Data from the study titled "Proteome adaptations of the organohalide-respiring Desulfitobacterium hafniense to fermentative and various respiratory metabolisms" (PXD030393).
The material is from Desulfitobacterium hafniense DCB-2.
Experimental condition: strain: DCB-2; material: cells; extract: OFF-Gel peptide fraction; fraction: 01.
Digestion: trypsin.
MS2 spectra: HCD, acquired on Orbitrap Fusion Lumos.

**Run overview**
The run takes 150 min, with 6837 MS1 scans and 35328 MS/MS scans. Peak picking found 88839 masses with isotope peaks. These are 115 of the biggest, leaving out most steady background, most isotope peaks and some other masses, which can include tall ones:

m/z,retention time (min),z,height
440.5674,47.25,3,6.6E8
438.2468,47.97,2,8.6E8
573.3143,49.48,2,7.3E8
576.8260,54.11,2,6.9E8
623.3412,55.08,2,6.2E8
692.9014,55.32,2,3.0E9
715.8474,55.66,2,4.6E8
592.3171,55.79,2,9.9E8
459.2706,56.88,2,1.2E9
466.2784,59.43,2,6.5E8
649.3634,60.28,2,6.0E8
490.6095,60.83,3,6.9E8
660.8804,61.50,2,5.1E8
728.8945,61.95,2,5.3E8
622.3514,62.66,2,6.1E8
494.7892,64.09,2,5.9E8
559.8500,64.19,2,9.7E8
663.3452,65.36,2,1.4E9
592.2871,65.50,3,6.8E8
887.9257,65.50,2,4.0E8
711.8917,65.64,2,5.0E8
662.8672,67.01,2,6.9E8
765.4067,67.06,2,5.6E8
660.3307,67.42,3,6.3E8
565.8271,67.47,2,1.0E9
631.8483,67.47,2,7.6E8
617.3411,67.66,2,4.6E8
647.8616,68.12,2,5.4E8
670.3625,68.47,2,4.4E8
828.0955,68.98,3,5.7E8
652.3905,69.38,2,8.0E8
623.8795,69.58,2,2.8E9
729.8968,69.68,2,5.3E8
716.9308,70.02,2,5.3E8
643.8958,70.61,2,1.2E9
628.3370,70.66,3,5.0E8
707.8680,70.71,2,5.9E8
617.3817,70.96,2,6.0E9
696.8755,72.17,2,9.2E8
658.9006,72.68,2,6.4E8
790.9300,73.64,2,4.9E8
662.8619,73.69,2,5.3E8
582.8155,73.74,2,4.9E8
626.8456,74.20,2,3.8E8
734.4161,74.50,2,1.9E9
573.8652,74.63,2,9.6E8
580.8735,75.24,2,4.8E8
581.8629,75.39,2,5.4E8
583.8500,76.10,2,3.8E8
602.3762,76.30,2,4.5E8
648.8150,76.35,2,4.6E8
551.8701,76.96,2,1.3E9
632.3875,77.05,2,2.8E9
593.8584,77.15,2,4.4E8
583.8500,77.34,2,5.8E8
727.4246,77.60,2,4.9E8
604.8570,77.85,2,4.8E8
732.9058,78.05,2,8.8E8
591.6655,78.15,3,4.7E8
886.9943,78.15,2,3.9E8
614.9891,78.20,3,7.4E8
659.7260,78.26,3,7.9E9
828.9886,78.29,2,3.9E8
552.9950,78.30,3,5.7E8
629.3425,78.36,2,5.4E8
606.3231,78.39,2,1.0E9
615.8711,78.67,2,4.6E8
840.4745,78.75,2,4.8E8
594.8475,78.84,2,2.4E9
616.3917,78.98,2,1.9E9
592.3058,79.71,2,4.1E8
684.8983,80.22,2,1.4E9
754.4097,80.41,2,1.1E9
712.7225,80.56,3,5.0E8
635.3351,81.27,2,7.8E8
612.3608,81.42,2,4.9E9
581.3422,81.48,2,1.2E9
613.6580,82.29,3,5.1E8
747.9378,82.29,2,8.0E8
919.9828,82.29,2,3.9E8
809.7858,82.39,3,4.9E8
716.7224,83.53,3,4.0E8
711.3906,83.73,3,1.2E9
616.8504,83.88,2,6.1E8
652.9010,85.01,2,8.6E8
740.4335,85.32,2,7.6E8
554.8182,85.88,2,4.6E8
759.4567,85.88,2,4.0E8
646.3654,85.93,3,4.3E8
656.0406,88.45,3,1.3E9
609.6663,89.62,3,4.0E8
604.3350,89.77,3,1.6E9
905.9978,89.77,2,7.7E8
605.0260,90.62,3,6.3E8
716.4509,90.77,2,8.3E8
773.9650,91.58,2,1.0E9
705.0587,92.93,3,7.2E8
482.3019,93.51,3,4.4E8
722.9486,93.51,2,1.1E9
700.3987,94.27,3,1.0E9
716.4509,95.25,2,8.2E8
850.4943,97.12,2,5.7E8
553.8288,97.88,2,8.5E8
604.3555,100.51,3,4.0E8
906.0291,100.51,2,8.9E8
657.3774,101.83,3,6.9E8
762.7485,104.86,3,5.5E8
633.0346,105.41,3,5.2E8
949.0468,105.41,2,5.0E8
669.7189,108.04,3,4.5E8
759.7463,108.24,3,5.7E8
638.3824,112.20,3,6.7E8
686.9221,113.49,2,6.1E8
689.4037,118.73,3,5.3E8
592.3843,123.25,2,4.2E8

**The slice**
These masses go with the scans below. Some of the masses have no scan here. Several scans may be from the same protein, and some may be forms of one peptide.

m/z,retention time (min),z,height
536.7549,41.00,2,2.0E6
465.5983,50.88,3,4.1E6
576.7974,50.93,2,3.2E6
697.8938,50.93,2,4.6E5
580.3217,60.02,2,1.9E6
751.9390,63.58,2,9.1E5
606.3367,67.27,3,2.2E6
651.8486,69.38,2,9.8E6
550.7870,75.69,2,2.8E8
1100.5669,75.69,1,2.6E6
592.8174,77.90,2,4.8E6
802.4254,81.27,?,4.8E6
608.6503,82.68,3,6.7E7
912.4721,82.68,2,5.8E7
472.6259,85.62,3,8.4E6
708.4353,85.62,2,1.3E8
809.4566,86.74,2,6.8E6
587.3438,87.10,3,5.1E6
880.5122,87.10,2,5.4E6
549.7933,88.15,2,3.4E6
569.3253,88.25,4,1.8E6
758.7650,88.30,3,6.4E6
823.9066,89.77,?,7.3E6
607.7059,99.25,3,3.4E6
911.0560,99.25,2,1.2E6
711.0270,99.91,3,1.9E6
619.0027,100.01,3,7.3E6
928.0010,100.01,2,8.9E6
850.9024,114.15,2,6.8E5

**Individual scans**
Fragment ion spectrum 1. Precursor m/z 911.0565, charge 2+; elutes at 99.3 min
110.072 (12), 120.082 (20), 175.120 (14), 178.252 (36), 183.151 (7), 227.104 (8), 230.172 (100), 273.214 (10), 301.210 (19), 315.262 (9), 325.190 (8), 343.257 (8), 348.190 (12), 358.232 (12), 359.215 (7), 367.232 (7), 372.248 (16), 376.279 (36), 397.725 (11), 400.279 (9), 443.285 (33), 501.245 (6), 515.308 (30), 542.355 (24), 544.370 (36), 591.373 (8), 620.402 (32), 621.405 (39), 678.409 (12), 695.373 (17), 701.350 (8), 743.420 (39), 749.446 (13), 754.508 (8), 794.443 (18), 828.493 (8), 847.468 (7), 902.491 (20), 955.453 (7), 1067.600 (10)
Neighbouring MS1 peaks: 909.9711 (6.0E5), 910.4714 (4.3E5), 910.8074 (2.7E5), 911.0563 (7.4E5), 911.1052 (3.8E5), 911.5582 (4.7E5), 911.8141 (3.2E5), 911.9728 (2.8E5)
Ranking:
* (+229.16)-AVDIDPINPIPAK(+229.16), 0.99
Source protein: TPR repeat-containing protein (Dhaf_4942, B8G0J9)
Peak assignments: {"230.17": "cleaved tag", "273.21": "a1", "301.21": "b1", "325.19": "PIN internal", "376.28": "y1", "400.28": "b2", "515.31": "b3", "544.37": "y3", "743.42": "b5", "754.51": "y5", "1067.60": "b8"}

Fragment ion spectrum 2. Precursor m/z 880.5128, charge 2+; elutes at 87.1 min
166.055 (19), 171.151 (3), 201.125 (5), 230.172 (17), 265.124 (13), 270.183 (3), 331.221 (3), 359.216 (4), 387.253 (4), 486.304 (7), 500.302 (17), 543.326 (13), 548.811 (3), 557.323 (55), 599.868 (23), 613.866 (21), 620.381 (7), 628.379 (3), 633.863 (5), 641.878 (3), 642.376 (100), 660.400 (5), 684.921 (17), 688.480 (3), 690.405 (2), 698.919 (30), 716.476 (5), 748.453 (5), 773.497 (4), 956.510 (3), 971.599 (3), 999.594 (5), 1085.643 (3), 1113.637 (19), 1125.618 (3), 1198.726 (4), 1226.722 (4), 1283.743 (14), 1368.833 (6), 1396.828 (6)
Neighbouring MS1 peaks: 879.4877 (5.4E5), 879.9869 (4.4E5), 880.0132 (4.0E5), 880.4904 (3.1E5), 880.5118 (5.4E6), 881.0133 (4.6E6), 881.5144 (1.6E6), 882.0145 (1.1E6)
Ranking:
* (+229.16)-EK(+229.16)GPENIGLVVM(+15.99), 0.99
Source protein: Tryptophanase (tnaA, Q24Q61)
Peak assignments: {"166.06": "y1", "201.13": "y2-CH4SO", "230.17": "cleaved tag", "265.12": "y2", "270.18": "GLV internal", "331.22": "a1", "359.22": "b1", "548.81": "b6-NH3++", "557.32": "b6++", "613.87": "b7++", "633.86": "b8-NH3++", "642.38": "b8++", "688.48": "a2", "690.41": "b9-NH3++", "698.92": "b9++", "716.48": "b2", "748.45": "b10++", "773.50": "b3", "971.60": "a5", "999.59": "b5", "1085.64": "a6", "1113.64": "b6", "1198.73": "a7", "1226.72": "b7", "1283.74": "b8", "1368.83": "a9", "1396.83": "b9"}

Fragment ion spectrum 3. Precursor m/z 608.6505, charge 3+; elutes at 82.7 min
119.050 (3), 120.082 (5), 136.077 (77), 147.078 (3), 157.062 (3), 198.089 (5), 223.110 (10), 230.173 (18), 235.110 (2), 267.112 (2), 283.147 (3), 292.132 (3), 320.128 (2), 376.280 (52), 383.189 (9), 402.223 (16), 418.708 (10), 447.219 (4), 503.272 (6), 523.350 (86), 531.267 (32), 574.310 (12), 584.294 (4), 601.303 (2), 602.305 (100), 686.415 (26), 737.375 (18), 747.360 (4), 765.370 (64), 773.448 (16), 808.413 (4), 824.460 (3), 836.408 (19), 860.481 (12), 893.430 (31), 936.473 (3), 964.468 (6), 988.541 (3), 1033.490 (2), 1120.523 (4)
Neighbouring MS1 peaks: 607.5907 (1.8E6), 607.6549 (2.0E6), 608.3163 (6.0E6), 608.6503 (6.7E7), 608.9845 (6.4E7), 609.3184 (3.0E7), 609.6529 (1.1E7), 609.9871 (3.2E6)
Ranking:
* (+229.16)-GDEAYAGASSYFK(+229.16), 0.99
Source protein: Tryptophanase (tnaA, Q24Q61)
Peak assignments: {"120.08": "imm. F", "136.08": "imm. Y", "230.17": "cleaved tag", "235.11": "AY internal", "292.13": "YAG internal", "376.28": "y1", "402.22": "b2", "503.27": "a3", "523.35": "y2", "531.27": "b3", "574.31": "a4", "584.29": "b4-H2O", "602.31": "b4", "686.42": "y3", "737.38": "a5", "747.36": "b5-H2O", "765.37": "b5", "773.45": "y4", "808.41": "a6", "836.41": "b6", "860.48": "y5", "893.43": "b7", "936.47": "a8", "964.47": "b8", "988.54": "y7", "1033.49": "b9-H2O", "1120.52": "b10-H2O"}

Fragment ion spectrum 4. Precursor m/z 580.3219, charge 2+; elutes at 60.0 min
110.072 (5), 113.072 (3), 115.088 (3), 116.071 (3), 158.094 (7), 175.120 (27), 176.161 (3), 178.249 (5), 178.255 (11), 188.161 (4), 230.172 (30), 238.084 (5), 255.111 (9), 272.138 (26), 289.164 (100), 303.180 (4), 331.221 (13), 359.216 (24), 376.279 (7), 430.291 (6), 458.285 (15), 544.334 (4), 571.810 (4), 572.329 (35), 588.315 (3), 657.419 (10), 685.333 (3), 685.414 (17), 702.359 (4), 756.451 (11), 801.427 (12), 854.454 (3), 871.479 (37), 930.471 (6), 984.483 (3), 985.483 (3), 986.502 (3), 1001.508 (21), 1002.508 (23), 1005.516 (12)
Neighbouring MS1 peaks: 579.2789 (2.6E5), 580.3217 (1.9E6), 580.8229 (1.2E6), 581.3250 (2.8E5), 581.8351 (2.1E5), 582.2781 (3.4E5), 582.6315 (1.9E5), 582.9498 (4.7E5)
Ranking:
* (+229.16)-EVNLADNR, 0.99
Source protein: Transcriptional regulator, MarR family (Dhaf_1651, B8FPH2)
Peak assignments: {"158.09": "y1-NH3", "175.12": "y1", "230.17": "cleaved tag", "272.14": "y2-NH3", "289.16": "y2", "331.22": "a1", "359.22": "b1", "430.29": "a2", "458.29": "b2", "544.33": "a3", "571.81": "p-NH3++", "572.33": "b3", "588.32": "y5", "657.42": "a4", "685.33": "y6-NH3", "685.41": "b4", "702.36": "y6", "756.45": "b5", "801.43": "y7", "854.45": "b6-NH3", "871.48": "b6"}

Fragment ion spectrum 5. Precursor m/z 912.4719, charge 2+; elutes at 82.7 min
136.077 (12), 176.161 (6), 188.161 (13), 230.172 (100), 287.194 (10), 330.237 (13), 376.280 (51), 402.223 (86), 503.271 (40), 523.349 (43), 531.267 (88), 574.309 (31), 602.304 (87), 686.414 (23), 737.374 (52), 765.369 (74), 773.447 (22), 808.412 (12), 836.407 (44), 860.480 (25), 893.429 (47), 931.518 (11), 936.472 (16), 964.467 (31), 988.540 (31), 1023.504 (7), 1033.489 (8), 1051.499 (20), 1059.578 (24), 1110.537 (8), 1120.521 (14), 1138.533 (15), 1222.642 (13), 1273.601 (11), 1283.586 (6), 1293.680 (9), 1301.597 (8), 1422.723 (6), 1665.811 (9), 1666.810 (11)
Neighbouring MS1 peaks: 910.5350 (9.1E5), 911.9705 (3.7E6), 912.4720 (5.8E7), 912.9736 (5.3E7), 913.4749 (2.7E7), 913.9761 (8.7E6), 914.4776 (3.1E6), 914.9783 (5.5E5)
Same neutral mass as scan 3, in a different charge state and at about the same time. Shared peaks include scan 3's b7, b8, y1, y2, y3, y4, y5 and y7.
Ranking:
* (+229.16)-GDEAYAGASSYFK(+229.16), 0.99
Source protein: Tryptophanase (tnaA, Q24Q61)
Peak assignments: {"136.08": "imm. Y", "230.17": "cleaved tag", "287.19": "b1", "376.28": "y1", "402.22": "b2", "503.27": "a3", "523.35": "y2", "531.27": "b3", "574.31": "a4", "602.30": "b4", "686.41": "y3", "737.37": "a5", "765.37": "b5", "773.45": "y4", "808.41": "a6", "836.41": "b6", "860.48": "y5", "893.43": "b7", "931.52": "y6", "936.47": "a8", "964.47": "b8", "988.54": "y7", "1023.50": "a9", "1033.49": "b9-H2O", "1051.50": "b9", "1059.58": "y8", "1110.54": "a10", "1120.52": "b10-H2O", "1138.53": "b10", "1222.64": "y9", "1273.60": "a11", "1283.59": "b11-H2O", "1293.68": "y10", "1301.60": "b11", "1422.72": "y11"}

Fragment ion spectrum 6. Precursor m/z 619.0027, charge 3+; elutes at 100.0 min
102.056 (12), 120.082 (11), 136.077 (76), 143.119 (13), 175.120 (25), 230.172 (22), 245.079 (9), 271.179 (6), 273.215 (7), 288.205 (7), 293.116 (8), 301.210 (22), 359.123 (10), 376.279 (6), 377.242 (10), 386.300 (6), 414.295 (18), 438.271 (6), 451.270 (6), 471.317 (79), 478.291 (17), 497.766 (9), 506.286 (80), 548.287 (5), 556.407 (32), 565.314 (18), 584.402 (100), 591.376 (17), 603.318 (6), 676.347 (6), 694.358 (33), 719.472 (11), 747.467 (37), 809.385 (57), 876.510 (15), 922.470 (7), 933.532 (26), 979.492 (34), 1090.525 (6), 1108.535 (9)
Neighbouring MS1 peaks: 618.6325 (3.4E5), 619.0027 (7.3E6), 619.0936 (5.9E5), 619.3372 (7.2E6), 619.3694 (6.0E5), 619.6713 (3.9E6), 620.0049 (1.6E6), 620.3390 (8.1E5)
Ranking:
* (+229.16)-AIGLYEGIDENYLR, 0.99
Source protein: Tryptophanase (tnaA, Q24Q61)
Peak assignments: {"102.06": "imm. E", "136.08": "imm. Y", "175.12": "y1", "230.17": "cleaved tag", "245.08": "DE internal", "271.18": "y2-NH3", "273.22": "a1", "288.21": "y2", "293.12": "YE internal", "301.21": "b1", "359.12": "DEN internal", "386.30": "a2", "414.30": "b2", "451.27": "y3", "471.32": "b3", "548.29": "y4-NH3", "556.41": "a4", "565.31": "y4", "584.40": "b4", "676.35": "y5-H2O", "694.36": "y5", "719.47": "a5", "747.47": "b5", "809.39": "y6", "876.51": "b6", "922.47": "y7", "933.53": "b7", "979.49": "y8", "1090.53": "y9-H2O", "1108.54": "y9"}

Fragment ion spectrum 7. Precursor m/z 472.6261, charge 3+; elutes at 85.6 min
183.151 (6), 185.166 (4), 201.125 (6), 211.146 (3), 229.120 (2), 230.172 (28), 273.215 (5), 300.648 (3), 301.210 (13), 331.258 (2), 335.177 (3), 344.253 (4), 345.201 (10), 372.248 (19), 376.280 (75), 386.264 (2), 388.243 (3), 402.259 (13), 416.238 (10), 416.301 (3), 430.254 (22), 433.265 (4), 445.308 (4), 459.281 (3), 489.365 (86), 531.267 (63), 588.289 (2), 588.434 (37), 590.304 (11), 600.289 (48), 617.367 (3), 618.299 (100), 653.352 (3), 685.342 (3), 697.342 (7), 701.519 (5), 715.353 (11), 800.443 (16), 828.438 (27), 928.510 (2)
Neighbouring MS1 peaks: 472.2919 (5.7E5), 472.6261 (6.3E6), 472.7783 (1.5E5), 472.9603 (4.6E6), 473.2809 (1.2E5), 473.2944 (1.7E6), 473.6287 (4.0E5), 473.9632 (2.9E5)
Ranking:
* (+229.16)-DADSPLVLK(+229.16), 0.99
Source protein: Tryptophanase (tnaA, Q24Q61)
Peak assignments: {"183.15": "PL-CO internal", "211.15": "PL internal", "230.17": "cleaved tag", "345.20": "b1", "376.28": "y1", "388.24": "a2", "416.24": "b2", "489.37": "y2", "531.27": "b3", "588.43": "y3", "590.30": "a4", "600.29": "b4-H2O", "618.30": "b4", "697.34": "b5-H2O", "701.52": "y4", "715.35": "b5", "800.44": "a6", "828.44": "b6"}

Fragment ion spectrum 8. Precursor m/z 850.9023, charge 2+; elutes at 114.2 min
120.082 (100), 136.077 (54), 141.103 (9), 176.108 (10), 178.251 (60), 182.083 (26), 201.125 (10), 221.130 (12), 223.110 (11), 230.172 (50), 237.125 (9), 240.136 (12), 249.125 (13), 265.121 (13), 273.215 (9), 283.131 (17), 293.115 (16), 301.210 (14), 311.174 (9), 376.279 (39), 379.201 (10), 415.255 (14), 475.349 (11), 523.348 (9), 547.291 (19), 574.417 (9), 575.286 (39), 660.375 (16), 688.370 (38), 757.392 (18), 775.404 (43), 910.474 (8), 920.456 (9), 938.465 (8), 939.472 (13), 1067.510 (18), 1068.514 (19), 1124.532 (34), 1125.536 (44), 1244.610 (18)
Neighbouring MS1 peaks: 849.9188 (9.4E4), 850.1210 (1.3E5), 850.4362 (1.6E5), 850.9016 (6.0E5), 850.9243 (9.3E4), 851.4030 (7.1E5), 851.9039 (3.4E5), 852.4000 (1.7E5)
Ranking:
* (+229.16)-ANC(+57.02)ISYEGFFTY, 0.99
Source protein: Tryptophanase (tnaA, Q24Q61)
Peak assignments: {"120.08": "imm. F", "136.08": "imm. Y", "182.08": "y1", "201.13": "IS internal", "221.13": "FT-CO internal", "230.17": "cleaved tag", "249.13": "FT internal", "265.12": "y2-H2O", "273.22": "a1", "283.13": "y2", "293.12": "YE internal", "301.21": "b1", "415.26": "b2", "547.29": "a3", "575.29": "b3", "660.38": "a4", "688.37": "b4", "757.39": "b5-H2O", "775.40": "b5", "910.47": "a6", "920.46": "b6-H2O", "938.47": "b6", "1067.51": "b7", "1068.51": "b7 M+1", "1124.53": "b8", "1125.54": "b8 M+1"}

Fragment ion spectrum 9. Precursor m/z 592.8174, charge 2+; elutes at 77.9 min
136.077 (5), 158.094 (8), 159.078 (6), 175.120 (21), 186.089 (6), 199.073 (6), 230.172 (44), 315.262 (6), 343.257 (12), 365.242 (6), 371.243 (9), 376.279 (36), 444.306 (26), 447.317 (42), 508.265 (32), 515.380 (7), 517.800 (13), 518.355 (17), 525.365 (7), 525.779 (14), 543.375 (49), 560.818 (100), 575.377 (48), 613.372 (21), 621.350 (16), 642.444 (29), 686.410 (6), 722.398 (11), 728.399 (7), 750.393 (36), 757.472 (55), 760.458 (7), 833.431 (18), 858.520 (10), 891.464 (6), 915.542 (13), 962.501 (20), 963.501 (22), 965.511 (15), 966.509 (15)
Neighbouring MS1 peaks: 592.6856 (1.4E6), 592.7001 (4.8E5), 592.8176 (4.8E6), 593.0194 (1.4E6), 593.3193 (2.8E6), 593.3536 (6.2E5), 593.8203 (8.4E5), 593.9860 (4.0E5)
Ranking:
* (+229.16)-YDLEM(+15.99)LR, 0.98
Source protein: UvrABC system protein B (uvrB, B8FYX8)
Peak assignments: {"136.08": "imm. Y", "158.09": "y1-NH3", "175.12": "y1", "230.17": "cleaved tag", "365.24": "a1", "371.24": "y3-CH4SO", "508.27": "b2", "621.35": "b3", "750.39": "b4"}

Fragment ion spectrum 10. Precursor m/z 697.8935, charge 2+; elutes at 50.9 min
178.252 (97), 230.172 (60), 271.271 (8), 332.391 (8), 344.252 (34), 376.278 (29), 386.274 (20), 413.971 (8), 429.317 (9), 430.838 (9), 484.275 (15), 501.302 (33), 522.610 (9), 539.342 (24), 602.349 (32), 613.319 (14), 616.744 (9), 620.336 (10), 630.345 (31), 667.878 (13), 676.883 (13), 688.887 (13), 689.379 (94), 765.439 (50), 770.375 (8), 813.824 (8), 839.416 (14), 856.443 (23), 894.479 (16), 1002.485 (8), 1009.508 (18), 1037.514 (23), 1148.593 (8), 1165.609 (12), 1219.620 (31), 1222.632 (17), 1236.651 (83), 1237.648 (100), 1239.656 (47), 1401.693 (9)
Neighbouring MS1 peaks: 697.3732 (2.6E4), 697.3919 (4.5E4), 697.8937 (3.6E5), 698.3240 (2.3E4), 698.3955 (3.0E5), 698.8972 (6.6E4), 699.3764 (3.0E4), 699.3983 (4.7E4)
Ranking:
* (+229.16)-RDEPEYK(+229.16), 0.99
Source protein: Tryptophanase (tnaA, Q24Q61)
Peak assignments: {"230.17": "cleaved tag", "376.28": "y1", "386.27": "b1", "484.28": "b2-NH3", "501.30": "b2", "539.34": "y2", "602.35": "a3", "613.32": "b3-NH3", "630.35": "b3", "688.89": "p-H2O++", "689.38": "p-NH3++", "765.44": "y4", "839.42": "b5-NH3", "856.44": "b5", "894.48": "y5", "1002.49": "b6-NH3", "1009.51": "y6"}

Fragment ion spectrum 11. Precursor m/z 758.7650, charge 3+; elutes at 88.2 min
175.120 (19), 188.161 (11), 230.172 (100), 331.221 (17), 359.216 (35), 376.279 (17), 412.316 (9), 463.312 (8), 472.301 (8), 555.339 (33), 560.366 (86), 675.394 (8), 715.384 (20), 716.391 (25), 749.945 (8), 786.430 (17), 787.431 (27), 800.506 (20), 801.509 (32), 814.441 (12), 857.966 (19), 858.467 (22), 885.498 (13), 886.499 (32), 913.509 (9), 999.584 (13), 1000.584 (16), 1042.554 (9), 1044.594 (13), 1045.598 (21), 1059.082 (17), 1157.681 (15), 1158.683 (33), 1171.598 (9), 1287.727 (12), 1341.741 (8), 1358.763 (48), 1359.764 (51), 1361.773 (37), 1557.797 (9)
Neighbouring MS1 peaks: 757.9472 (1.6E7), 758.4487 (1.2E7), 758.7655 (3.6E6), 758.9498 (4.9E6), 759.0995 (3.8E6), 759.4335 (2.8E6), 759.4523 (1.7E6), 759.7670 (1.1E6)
Ranking:
* (+229.16)-PIDC(+57.02)VVEEAK(+229.16)DPSK(+229.16), 0.99
Source protein: Tryptophanase (tnaA, Q24Q61)
Peak assignments: {"230.17": "cleaved tag", "376.28": "y1", "412.32": "a2", "463.31": "y2", "555.34": "b3", "560.37": "y3", "675.39": "y4", "814.44": "b5", "857.97": "b11++", "858.47": "b11++ M+1", "913.51": "b6", "1042.55": "b7", "1171.60": "b8", "1361.77": "y8"}

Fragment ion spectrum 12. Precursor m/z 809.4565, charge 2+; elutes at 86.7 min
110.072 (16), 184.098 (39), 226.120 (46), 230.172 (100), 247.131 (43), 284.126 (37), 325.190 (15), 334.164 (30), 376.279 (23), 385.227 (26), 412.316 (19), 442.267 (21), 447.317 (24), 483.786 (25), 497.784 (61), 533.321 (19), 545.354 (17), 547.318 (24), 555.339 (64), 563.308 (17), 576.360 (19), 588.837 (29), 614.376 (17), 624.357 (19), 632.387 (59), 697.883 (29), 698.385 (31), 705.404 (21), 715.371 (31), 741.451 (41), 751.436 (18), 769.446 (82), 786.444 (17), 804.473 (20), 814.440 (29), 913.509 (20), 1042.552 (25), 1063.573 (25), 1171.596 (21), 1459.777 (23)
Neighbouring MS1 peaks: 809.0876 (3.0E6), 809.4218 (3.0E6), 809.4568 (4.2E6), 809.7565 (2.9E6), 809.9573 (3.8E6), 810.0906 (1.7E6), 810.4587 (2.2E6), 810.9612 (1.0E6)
Compared with scan 11, this peptide measures about 656.37 Da lighter. The peaks in common include scan 11's b3, b5, b6, b7, b8 and y1. Shifted by that mass: scan 11's y8 to 705.40 (y4 here).
Ranking:
* (+229.16)-PIDC(+57.02)VVEEAK(+229.16), 0.99
Source protein: Tryptophanase (tnaA, Q24Q61)
Peak assignments: {"230.17": "cleaved tag", "376.28": "y1", "412.32": "a2", "447.32": "y2", "555.34": "b3", "576.36": "y3", "705.40": "y4", "715.37": "b4", "786.44": "a5", "804.47": "y5", "814.44": "b5", "913.51": "b6", "1042.55": "b7", "1063.57": "y7", "1171.60": "b8"}

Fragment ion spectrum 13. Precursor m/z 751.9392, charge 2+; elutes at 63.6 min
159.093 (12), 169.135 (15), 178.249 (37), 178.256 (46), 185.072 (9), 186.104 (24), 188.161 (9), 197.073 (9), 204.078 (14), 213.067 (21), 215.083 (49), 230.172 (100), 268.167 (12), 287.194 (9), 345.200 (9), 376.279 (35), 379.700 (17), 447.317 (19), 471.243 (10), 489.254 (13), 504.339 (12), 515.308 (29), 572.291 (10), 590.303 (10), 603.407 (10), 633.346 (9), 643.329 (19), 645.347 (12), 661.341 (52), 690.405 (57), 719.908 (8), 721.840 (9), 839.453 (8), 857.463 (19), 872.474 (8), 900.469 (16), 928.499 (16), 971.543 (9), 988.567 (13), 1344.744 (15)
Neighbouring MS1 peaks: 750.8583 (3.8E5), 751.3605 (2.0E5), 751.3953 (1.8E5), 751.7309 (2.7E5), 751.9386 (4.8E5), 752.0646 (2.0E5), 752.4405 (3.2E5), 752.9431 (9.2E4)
Ranking:
* (+229.16)-GIDQQEVQK(+229.16), 0.99
Source protein: Transcriptional regulator, MarR family (Dhaf_1651, B8FPH2)
Peak assignments: {"230.17": "cleaved tag", "287.19": "b1", "376.28": "y1", "504.34": "y2", "515.31": "b3", "603.41": "y3", "872.47": "a6", "900.47": "b6", "971.54": "y6-NH3", "988.57": "y6"}

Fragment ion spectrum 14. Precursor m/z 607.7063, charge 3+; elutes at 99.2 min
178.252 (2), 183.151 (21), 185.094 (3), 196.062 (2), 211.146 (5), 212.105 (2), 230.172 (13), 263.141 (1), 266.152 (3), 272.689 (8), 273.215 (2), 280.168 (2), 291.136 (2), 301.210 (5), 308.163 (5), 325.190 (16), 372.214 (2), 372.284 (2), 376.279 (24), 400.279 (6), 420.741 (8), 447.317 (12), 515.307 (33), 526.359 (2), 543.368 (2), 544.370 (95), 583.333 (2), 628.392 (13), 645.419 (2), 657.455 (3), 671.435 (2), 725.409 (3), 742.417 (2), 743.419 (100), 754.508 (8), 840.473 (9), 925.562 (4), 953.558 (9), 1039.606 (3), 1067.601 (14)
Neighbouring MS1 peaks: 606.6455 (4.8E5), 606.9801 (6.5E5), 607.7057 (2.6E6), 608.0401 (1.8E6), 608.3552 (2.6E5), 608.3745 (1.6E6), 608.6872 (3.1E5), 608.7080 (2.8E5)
The same neutral mass as scan 1, in a different charge state and at about the same time. Shared peaks include that scan's b1, b2, b3, b5, b8, y1, y3 and y5.
Ranking:
* (+229.16)-AVDIDPINPIPAK(+229.16), 0.99
Source protein: TPR repeat-containing protein (Dhaf_4942, B8G0J9)
Peak assignments: {"183.15": "PI-CO internal", "211.15": "PI internal", "212.11": "NP internal", "230.17": "cleaved tag", "272.69": "y3++", "273.22": "a1", "301.21": "b1", "325.19": "PIN internal", "372.28": "a2", "376.28": "y1", "400.28": "b2", "447.32": "y2", "515.31": "b3", "526.36": "y3-H2O", "544.37": "y3", "628.39": "b4", "657.46": "y4", "725.41": "b5-H2O", "743.42": "b5", "754.51": "y5", "840.47": "b6", "925.56": "a7", "953.56": "b7", "1039.61": "a8", "1067.60": "b8"}

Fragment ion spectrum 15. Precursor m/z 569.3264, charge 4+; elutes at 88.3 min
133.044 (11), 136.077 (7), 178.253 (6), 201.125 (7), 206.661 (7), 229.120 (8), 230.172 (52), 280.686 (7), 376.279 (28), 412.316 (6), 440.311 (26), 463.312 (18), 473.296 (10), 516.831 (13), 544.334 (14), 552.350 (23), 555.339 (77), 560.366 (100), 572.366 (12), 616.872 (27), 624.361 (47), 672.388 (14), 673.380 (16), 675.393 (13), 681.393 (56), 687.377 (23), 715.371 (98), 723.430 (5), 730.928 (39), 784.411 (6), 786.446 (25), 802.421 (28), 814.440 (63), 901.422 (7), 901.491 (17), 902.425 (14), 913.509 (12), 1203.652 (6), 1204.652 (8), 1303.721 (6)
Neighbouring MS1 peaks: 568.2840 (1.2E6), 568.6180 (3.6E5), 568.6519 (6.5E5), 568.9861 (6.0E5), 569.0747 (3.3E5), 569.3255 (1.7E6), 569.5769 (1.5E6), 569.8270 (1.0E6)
The same neutral mass as scan 11, in a different charge state and at about the same time. Recurring here: that scan's b3, b5, b6, y1, y2, y3 and y4.
Ranking:
* (+229.16)-PIDC(+57.02)VVEEAK(+229.16)DPSK(+229.16), 0.99
Source protein: Tryptophanase (tnaA, Q24Q61)
Peak assignments: {"133.04": "imm. C(cam)", "201.13": "ID-CO internal", "229.12": "ID internal", "230.17": "cleaved tag", "280.69": "y3++", "376.28": "y1", "412.32": "a2", "440.31": "b2", "463.31": "y2", "473.30": "K(+229.16)D internal", "516.83": "y5++", "544.33": "AK(+229.16)D internal", "552.35": "y6++", "555.34": "b3", "560.37": "y3", "616.87": "y7++", "672.39": "y8-H2O++", "673.38": "EAK(+229.16)D internal", "675.39": "y4", "681.39": "y8++", "687.38": "a4", "715.37": "b4", "730.93": "y9++", "786.45": "a5", "814.44": "b5", "913.51": "b6"}

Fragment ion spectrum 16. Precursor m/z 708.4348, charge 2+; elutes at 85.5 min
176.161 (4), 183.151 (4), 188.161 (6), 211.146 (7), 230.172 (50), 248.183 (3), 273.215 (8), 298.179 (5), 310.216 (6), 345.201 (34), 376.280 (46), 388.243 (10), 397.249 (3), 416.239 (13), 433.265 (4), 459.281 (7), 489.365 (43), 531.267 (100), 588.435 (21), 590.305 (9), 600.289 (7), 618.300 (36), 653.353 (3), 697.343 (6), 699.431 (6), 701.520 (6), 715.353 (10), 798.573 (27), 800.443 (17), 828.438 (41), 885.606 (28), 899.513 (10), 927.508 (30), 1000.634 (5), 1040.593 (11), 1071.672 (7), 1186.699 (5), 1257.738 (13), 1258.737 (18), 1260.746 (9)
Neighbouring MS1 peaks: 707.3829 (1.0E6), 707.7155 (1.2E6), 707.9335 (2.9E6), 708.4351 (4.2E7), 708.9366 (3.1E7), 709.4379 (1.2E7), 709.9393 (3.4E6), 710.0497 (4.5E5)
Same neutral mass as scan 7, at another charge and at about the same time. The peaks in common include that scan's b3, b4, b5, b6, y1, y2, y3 and y4.
Ranking:
* (+229.16)-DADSPLVLK(+229.16), 0.99
Source protein: Tryptophanase (tnaA, Q24Q61)
Peak assignments: {"183.15": "PL-CO internal", "211.15": "PL internal", "230.17": "cleaved tag", "298.18": "SPL internal", "310.22": "PLV internal", "345.20": "b1", "376.28": "y1", "388.24": "a2", "397.25": "SPLV internal", "416.24": "b2", "489.37": "y2", "531.27": "b3", "588.44": "y3", "590.31": "a4", "600.29": "b4-H2O", "618.30": "b4", "697.34": "b5-H2O", "699.43": "p-H2O++", "701.52": "y4", "715.35": "b5", "798.57": "y5", "800.44": "a6", "828.44": "b6", "885.61": "y6", "899.51": "a7", "927.51": "b7", "1000.63": "y7", "1040.59": "b8", "1071.67": "y8"}

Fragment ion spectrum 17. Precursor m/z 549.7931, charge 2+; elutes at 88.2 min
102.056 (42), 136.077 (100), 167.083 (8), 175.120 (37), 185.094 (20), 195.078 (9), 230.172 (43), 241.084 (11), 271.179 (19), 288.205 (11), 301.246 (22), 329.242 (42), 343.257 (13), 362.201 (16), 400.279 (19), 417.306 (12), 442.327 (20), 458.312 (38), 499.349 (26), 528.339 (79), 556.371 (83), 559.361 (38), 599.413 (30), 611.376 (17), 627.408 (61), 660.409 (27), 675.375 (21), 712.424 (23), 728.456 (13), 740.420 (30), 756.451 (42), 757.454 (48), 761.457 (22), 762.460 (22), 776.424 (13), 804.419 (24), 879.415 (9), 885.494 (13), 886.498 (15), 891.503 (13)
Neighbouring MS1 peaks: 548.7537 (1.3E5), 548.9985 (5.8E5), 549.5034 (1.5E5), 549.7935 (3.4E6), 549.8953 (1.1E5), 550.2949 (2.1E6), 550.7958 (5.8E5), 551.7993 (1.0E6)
Ranking:
* (+229.16)-IGQM(+15.99)EYL, 0.98
Source protein: Tryptophanase (tnaA, Q24Q61)
Peak assignments: {"102.06": "imm. E", "136.08": "imm. Y", "230.17": "cleaved tag", "343.26": "b1", "400.28": "b2", "528.34": "b3", "611.38": "b4-CH4SO", "675.38": "b4", "740.42": "b5-CH4SO", "776.42": "a5", "804.42": "b5"}

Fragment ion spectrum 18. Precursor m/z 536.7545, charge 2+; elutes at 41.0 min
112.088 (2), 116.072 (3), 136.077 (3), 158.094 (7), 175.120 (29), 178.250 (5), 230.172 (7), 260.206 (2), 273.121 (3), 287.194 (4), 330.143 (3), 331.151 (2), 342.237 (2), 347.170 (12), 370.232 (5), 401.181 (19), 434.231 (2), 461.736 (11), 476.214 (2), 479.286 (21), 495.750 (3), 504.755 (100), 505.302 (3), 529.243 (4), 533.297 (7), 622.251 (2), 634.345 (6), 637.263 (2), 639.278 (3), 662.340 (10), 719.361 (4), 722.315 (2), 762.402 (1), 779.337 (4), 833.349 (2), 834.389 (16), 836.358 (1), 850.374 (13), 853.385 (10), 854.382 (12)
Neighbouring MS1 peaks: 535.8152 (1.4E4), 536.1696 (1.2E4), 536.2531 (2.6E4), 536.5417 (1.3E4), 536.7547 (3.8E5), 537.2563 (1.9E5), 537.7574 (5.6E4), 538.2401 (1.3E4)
Ranking:
* (+229.16)-GM(+15.99)YEGDR, 0.99
Source protein: UvrABC system protein B (uvrB, B8FYX8)
Peak assignments: {"112.09": "imm. R-NH3", "136.08": "imm. Y", "158.09": "y1-NH3", "175.12": "y1", "230.17": "cleaved tag", "273.12": "y2-NH3", "287.19": "b1", "330.14": "y3-NH3", "347.17": "y3", "370.23": "b2-CH4SO", "434.23": "b2", "476.21": "y4", "504.76": "p-CH4SO++", "533.30": "b3-CH4SO", "622.25": "y5-NH3", "639.28": "y5", "662.34": "b4-CH4SO", "719.36": "b5-CH4SO", "722.32": "y6-CH4SO", "834.39": "b6-CH4SO"}

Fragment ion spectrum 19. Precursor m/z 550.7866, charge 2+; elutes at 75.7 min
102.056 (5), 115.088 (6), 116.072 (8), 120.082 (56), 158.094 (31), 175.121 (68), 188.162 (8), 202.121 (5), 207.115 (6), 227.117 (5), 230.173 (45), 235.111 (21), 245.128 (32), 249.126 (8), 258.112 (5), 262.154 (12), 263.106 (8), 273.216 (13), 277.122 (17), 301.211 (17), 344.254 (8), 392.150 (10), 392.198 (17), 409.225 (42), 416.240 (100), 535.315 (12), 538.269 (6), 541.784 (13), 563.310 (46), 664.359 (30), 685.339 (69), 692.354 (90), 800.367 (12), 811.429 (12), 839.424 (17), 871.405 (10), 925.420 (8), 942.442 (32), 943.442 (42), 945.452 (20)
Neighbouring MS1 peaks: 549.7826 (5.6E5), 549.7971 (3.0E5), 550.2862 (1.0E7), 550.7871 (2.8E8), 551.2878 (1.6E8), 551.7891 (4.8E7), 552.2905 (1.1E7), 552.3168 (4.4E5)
Ranking:
* (+229.16)-ADFEFSR, 0.99
Source protein: Tryptophanase (tnaA, Q24Q61)
Peak assignments: {"102.06": "imm. E", "120.08": "imm. F", "158.09": "y1-NH3", "175.12": "y1", "207.12": "FS-CO internal", "230.17": "cleaved tag", "235.11": "FS internal", "245.13": "y2-NH3", "249.13": "FE-CO internal", "262.15": "y2", "263.11": "DF internal", "273.22": "a1", "277.12": "FE internal", "301.21": "b1", "392.15": "DFE internal", "392.20": "y3-NH3", "409.23": "y3", "416.24": "b2", "535.32": "a3", "538.27": "y4", "541.78": "p-H2O++", "563.31": "b3", "664.36": "a4", "685.34": "y5", "692.35": "b4", "800.37": "y6", "811.43": "a5", "839.42": "b5"}

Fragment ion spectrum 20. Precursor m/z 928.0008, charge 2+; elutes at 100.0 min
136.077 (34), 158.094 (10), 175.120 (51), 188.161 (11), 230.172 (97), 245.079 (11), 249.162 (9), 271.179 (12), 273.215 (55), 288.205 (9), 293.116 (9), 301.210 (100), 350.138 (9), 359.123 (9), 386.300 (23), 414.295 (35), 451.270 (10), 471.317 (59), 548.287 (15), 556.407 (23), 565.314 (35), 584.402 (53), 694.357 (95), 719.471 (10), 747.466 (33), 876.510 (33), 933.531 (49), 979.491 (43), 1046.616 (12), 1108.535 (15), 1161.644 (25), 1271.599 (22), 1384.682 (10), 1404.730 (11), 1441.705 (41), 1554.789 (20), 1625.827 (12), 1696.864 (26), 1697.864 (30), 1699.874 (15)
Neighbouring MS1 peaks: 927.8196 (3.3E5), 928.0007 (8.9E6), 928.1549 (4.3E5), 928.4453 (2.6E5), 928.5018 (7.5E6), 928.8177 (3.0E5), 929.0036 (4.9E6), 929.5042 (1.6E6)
The same neutral mass as scan 6, in a different charge state and at about the same time. Shared peaks include that scan's b7, y1, y2, y3, y4, y5, y8 and y9.
Ranking:
* (+229.16)-AIGLYEGIDENYLR, 0.99
Source protein: Tryptophanase (tnaA, Q24Q61)
Peak assignments: {"136.08": "imm. Y", "158.09": "y1-NH3", "175.12": "y1", "230.17": "cleaved tag", "245.08": "DE internal", "271.18": "y2-NH3", "273.22": "a1", "288.21": "y2", "293.12": "YE internal", "301.21": "b1", "350.14": "YEG internal", "359.12": "DEN internal", "386.30": "a2", "414.30": "b2", "451.27": "y3", "471.32": "b3", "548.29": "y4-NH3", "556.41": "a4", "565.31": "y4", "584.40": "b4", "694.36": "y5", "719.47": "a5", "747.47": "b5", "876.51": "b6", "933.53": "b7", "979.49": "y8", "1046.62": "b8", "1108.54": "y9", "1161.64": "b9", "1271.60": "y10", "1384.68": "y11", "1404.73": "b11", "1441.71": "y12", "1554.79": "y13"}

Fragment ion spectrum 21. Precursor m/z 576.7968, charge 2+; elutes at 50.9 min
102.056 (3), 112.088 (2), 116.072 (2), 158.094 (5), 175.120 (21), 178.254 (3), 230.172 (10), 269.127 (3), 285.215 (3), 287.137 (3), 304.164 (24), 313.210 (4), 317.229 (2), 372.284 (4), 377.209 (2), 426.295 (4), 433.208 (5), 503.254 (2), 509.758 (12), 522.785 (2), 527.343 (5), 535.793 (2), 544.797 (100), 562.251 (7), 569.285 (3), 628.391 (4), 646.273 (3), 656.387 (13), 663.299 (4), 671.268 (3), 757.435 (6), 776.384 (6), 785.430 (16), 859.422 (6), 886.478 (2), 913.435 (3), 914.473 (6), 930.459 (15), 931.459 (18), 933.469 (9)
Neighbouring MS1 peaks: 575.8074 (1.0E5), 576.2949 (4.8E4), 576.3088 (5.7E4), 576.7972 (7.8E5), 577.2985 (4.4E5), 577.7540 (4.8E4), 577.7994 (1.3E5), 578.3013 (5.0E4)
Ranking:
* (+229.16)-M(+15.99)LTQ(+0.98)EER, 0.99
Source protein: Tryptophanase (tnaA, Q24Q61)
Peak assignments: {"102.06": "imm. E", "112.09": "imm. R-NH3", "158.09": "y1-NH3", "175.12": "y1", "230.17": "cleaved tag", "287.14": "y2-NH3", "304.16": "y2", "377.21": "b1", "426.30": "b2-CH4SO", "433.21": "y3", "527.34": "b3-CH4SO", "544.80": "p-CH4SO++", "562.25": "y4", "646.27": "y5-NH3", "656.39": "b4-CH4SO", "663.30": "y5", "776.38": "y6", "785.43": "b5-CH4SO", "914.47": "b6-CH4SO"}

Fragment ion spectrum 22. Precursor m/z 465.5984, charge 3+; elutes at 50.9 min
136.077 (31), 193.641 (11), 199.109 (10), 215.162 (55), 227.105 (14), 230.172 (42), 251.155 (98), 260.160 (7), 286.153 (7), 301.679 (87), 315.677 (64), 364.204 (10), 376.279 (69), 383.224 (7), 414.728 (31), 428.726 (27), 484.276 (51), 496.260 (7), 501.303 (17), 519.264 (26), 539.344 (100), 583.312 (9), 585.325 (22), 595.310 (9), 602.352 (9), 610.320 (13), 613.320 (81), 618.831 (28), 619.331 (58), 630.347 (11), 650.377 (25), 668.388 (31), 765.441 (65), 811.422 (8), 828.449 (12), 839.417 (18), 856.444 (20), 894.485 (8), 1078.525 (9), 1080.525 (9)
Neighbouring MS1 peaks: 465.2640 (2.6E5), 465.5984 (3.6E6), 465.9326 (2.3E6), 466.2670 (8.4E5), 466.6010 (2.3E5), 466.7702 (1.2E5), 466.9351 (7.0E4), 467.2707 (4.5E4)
Same neutral mass as scan 10, in a different charge state and at about the same time. The peaks in common include scan 10's b2, b3, b5, y1, y2, y4 and y5.
Ranking:
* (+229.16)-RDEPEYK(+229.16), 0.99
Source protein: Tryptophanase (tnaA, Q24Q61)
Peak assignments: {"136.08": "imm. Y", "193.64": "b1++", "199.11": "EP-CO internal", "227.11": "EP internal", "230.17": "cleaved tag", "251.16": "b2++", "315.68": "b3++", "364.20": "b4++", "376.28": "y1", "383.22": "y4++", "428.73": "b5++", "484.28": "b2-NH3", "501.30": "b2", "539.34": "y2", "602.35": "a3", "613.32": "b3-NH3", "630.35": "b3", "650.38": "y3-H2O", "668.39": "y3", "765.44": "y4", "828.45": "a5", "839.42": "b5-NH3", "856.44": "b5", "894.49": "y5"}

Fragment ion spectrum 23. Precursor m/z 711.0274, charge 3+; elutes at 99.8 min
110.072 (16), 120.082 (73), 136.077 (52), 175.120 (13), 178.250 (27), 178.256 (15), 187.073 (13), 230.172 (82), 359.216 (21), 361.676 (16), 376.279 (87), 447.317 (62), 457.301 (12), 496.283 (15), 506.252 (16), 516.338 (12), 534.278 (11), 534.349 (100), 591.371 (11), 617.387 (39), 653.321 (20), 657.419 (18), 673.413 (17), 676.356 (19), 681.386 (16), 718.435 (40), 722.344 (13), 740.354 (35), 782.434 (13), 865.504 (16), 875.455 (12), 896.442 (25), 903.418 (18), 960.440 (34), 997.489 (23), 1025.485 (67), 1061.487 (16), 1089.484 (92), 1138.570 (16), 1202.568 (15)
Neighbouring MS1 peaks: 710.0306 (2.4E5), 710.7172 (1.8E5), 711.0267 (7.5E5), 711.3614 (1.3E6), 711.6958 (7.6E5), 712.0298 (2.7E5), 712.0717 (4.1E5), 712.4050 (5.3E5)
Ranking:
* (+229.16)-EM(+15.99)FSYGELFTM(+15.99)SAK(+229.16), 0.99
Source protein: Tryptophanase (tnaA, Q24Q61)
Peak assignments: {"120.08": "imm. F", "136.08": "imm. Y", "187.07": "GE internal", "230.17": "cleaved tag", "359.22": "b1", "376.28": "y1", "447.32": "y2", "506.25": "b2", "516.34": "y3-H2O", "534.35": "y3", "617.39": "y4-CH4SO", "653.32": "b3", "676.36": "b4-CH4SO", "681.39": "y4", "718.44": "y5-CH4SO", "722.34": "b4-H2O", "740.35": "b4", "782.43": "y5", "865.50": "y6-CH4SO", "896.44": "b6-CH4SO", "903.42": "b5", "960.44": "b6", "1025.49": "b7-CH4SO", "1061.49": "a7", "1089.48": "b7", "1138.57": "b8-CH4SO", "1202.57": "b8"}

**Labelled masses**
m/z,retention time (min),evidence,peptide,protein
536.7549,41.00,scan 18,(+229.16)-GM(+15.99)YEGDR,uvrB
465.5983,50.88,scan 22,(+229.16)-RDEPEYK(+229.16),tnaA
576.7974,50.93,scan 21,(+229.16)-M(+15.99)LTQ(+0.98)EER,tnaA
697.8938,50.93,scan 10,(+229.16)-RDEPEYK(+229.16),tnaA
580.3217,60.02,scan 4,(+229.16)-EVNLADNR,"Transcriptional regulator, MarR family (B8FPH2)"
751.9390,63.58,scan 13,(+229.16)-GIDQQEVQK(+229.16),"Transcriptional regulator, MarR family (B8FPH2)"
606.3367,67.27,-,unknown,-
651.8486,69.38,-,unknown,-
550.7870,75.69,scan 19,(+229.16)-ADFEFSR,tnaA
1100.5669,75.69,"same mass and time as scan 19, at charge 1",(+229.16)-ADFEFSR,tnaA
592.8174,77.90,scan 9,(+229.16)-YDLEM(+15.99)LR,uvrB
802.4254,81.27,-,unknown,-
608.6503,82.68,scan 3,(+229.16)-GDEAYAGASSYFK(+229.16),tnaA
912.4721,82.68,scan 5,(+229.16)-GDEAYAGASSYFK(+229.16),tnaA
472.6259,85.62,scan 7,(+229.16)-DADSPLVLK(+229.16),tnaA
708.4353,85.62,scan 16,(+229.16)-DADSPLVLK(+229.16),tnaA
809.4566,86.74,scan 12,(+229.16)-PIDC(+57.02)VVEEAK(+229.16),tnaA
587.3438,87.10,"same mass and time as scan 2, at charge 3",(+229.16)-EK(+229.16)GPENIGLVVM(+15.99),tnaA
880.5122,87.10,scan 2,(+229.16)-EK(+229.16)GPENIGLVVM(+15.99),tnaA
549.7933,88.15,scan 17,(+229.16)-IGQM(+15.99)EYL,tnaA
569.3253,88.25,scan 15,(+229.16)-PIDC(+57.02)VVEEAK(+229.16)DPSK(+229.16),tnaA
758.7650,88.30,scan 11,(+229.16)-PIDC(+57.02)VVEEAK(+229.16)DPSK(+229.16),tnaA
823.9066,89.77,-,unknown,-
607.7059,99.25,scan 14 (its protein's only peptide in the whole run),(+229.16)-AVDIDPINPIPAK(+229.16),TPR repeat-containing protein (B8G0J9) (rests on one peptide)
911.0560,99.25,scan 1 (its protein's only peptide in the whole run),(+229.16)-AVDIDPINPIPAK(+229.16),TPR repeat-containing protein (B8G0J9) (rests on one peptide)
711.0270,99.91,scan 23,(+229.16)-EM(+15.99)FSYGELFTM(+15.99)SAK(+229.16),tnaA
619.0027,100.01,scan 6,(+229.16)-AIGLYEGIDENYLR,tnaA
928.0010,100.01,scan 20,(+229.16)-AIGLYEGIDENYLR,tnaA
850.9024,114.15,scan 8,(+229.16)-ANC(+57.02)ISYEGFFTY,tnaA

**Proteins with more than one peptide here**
- Scans 2, 3, 5, 6, 7, 8, 10, 11, 12, 15, 16, 17, 19, 20, 21, 22 and 23: 12 peptides of Tryptophanase (tnaA, Q24Q61). These scans cover residues 25-31, 74-86, 144-157, 176-187, 234-240, 250-263, 278-286, 289-300, 312-325, 328-334 and 407-413 of its 467 residues.
- Scans 4 and 13: 2 peptides of Transcriptional regulator, MarR family (Dhaf_1651, B8FPH2). These scans cover residues 82-89 and 120-128 of its 140 residues.
- Scans 9 and 18: 2 peptides of UvrABC system protein B (uvrB, B8FYX8). These scans cover residues 290-296 and 347-353 of its 683 residues.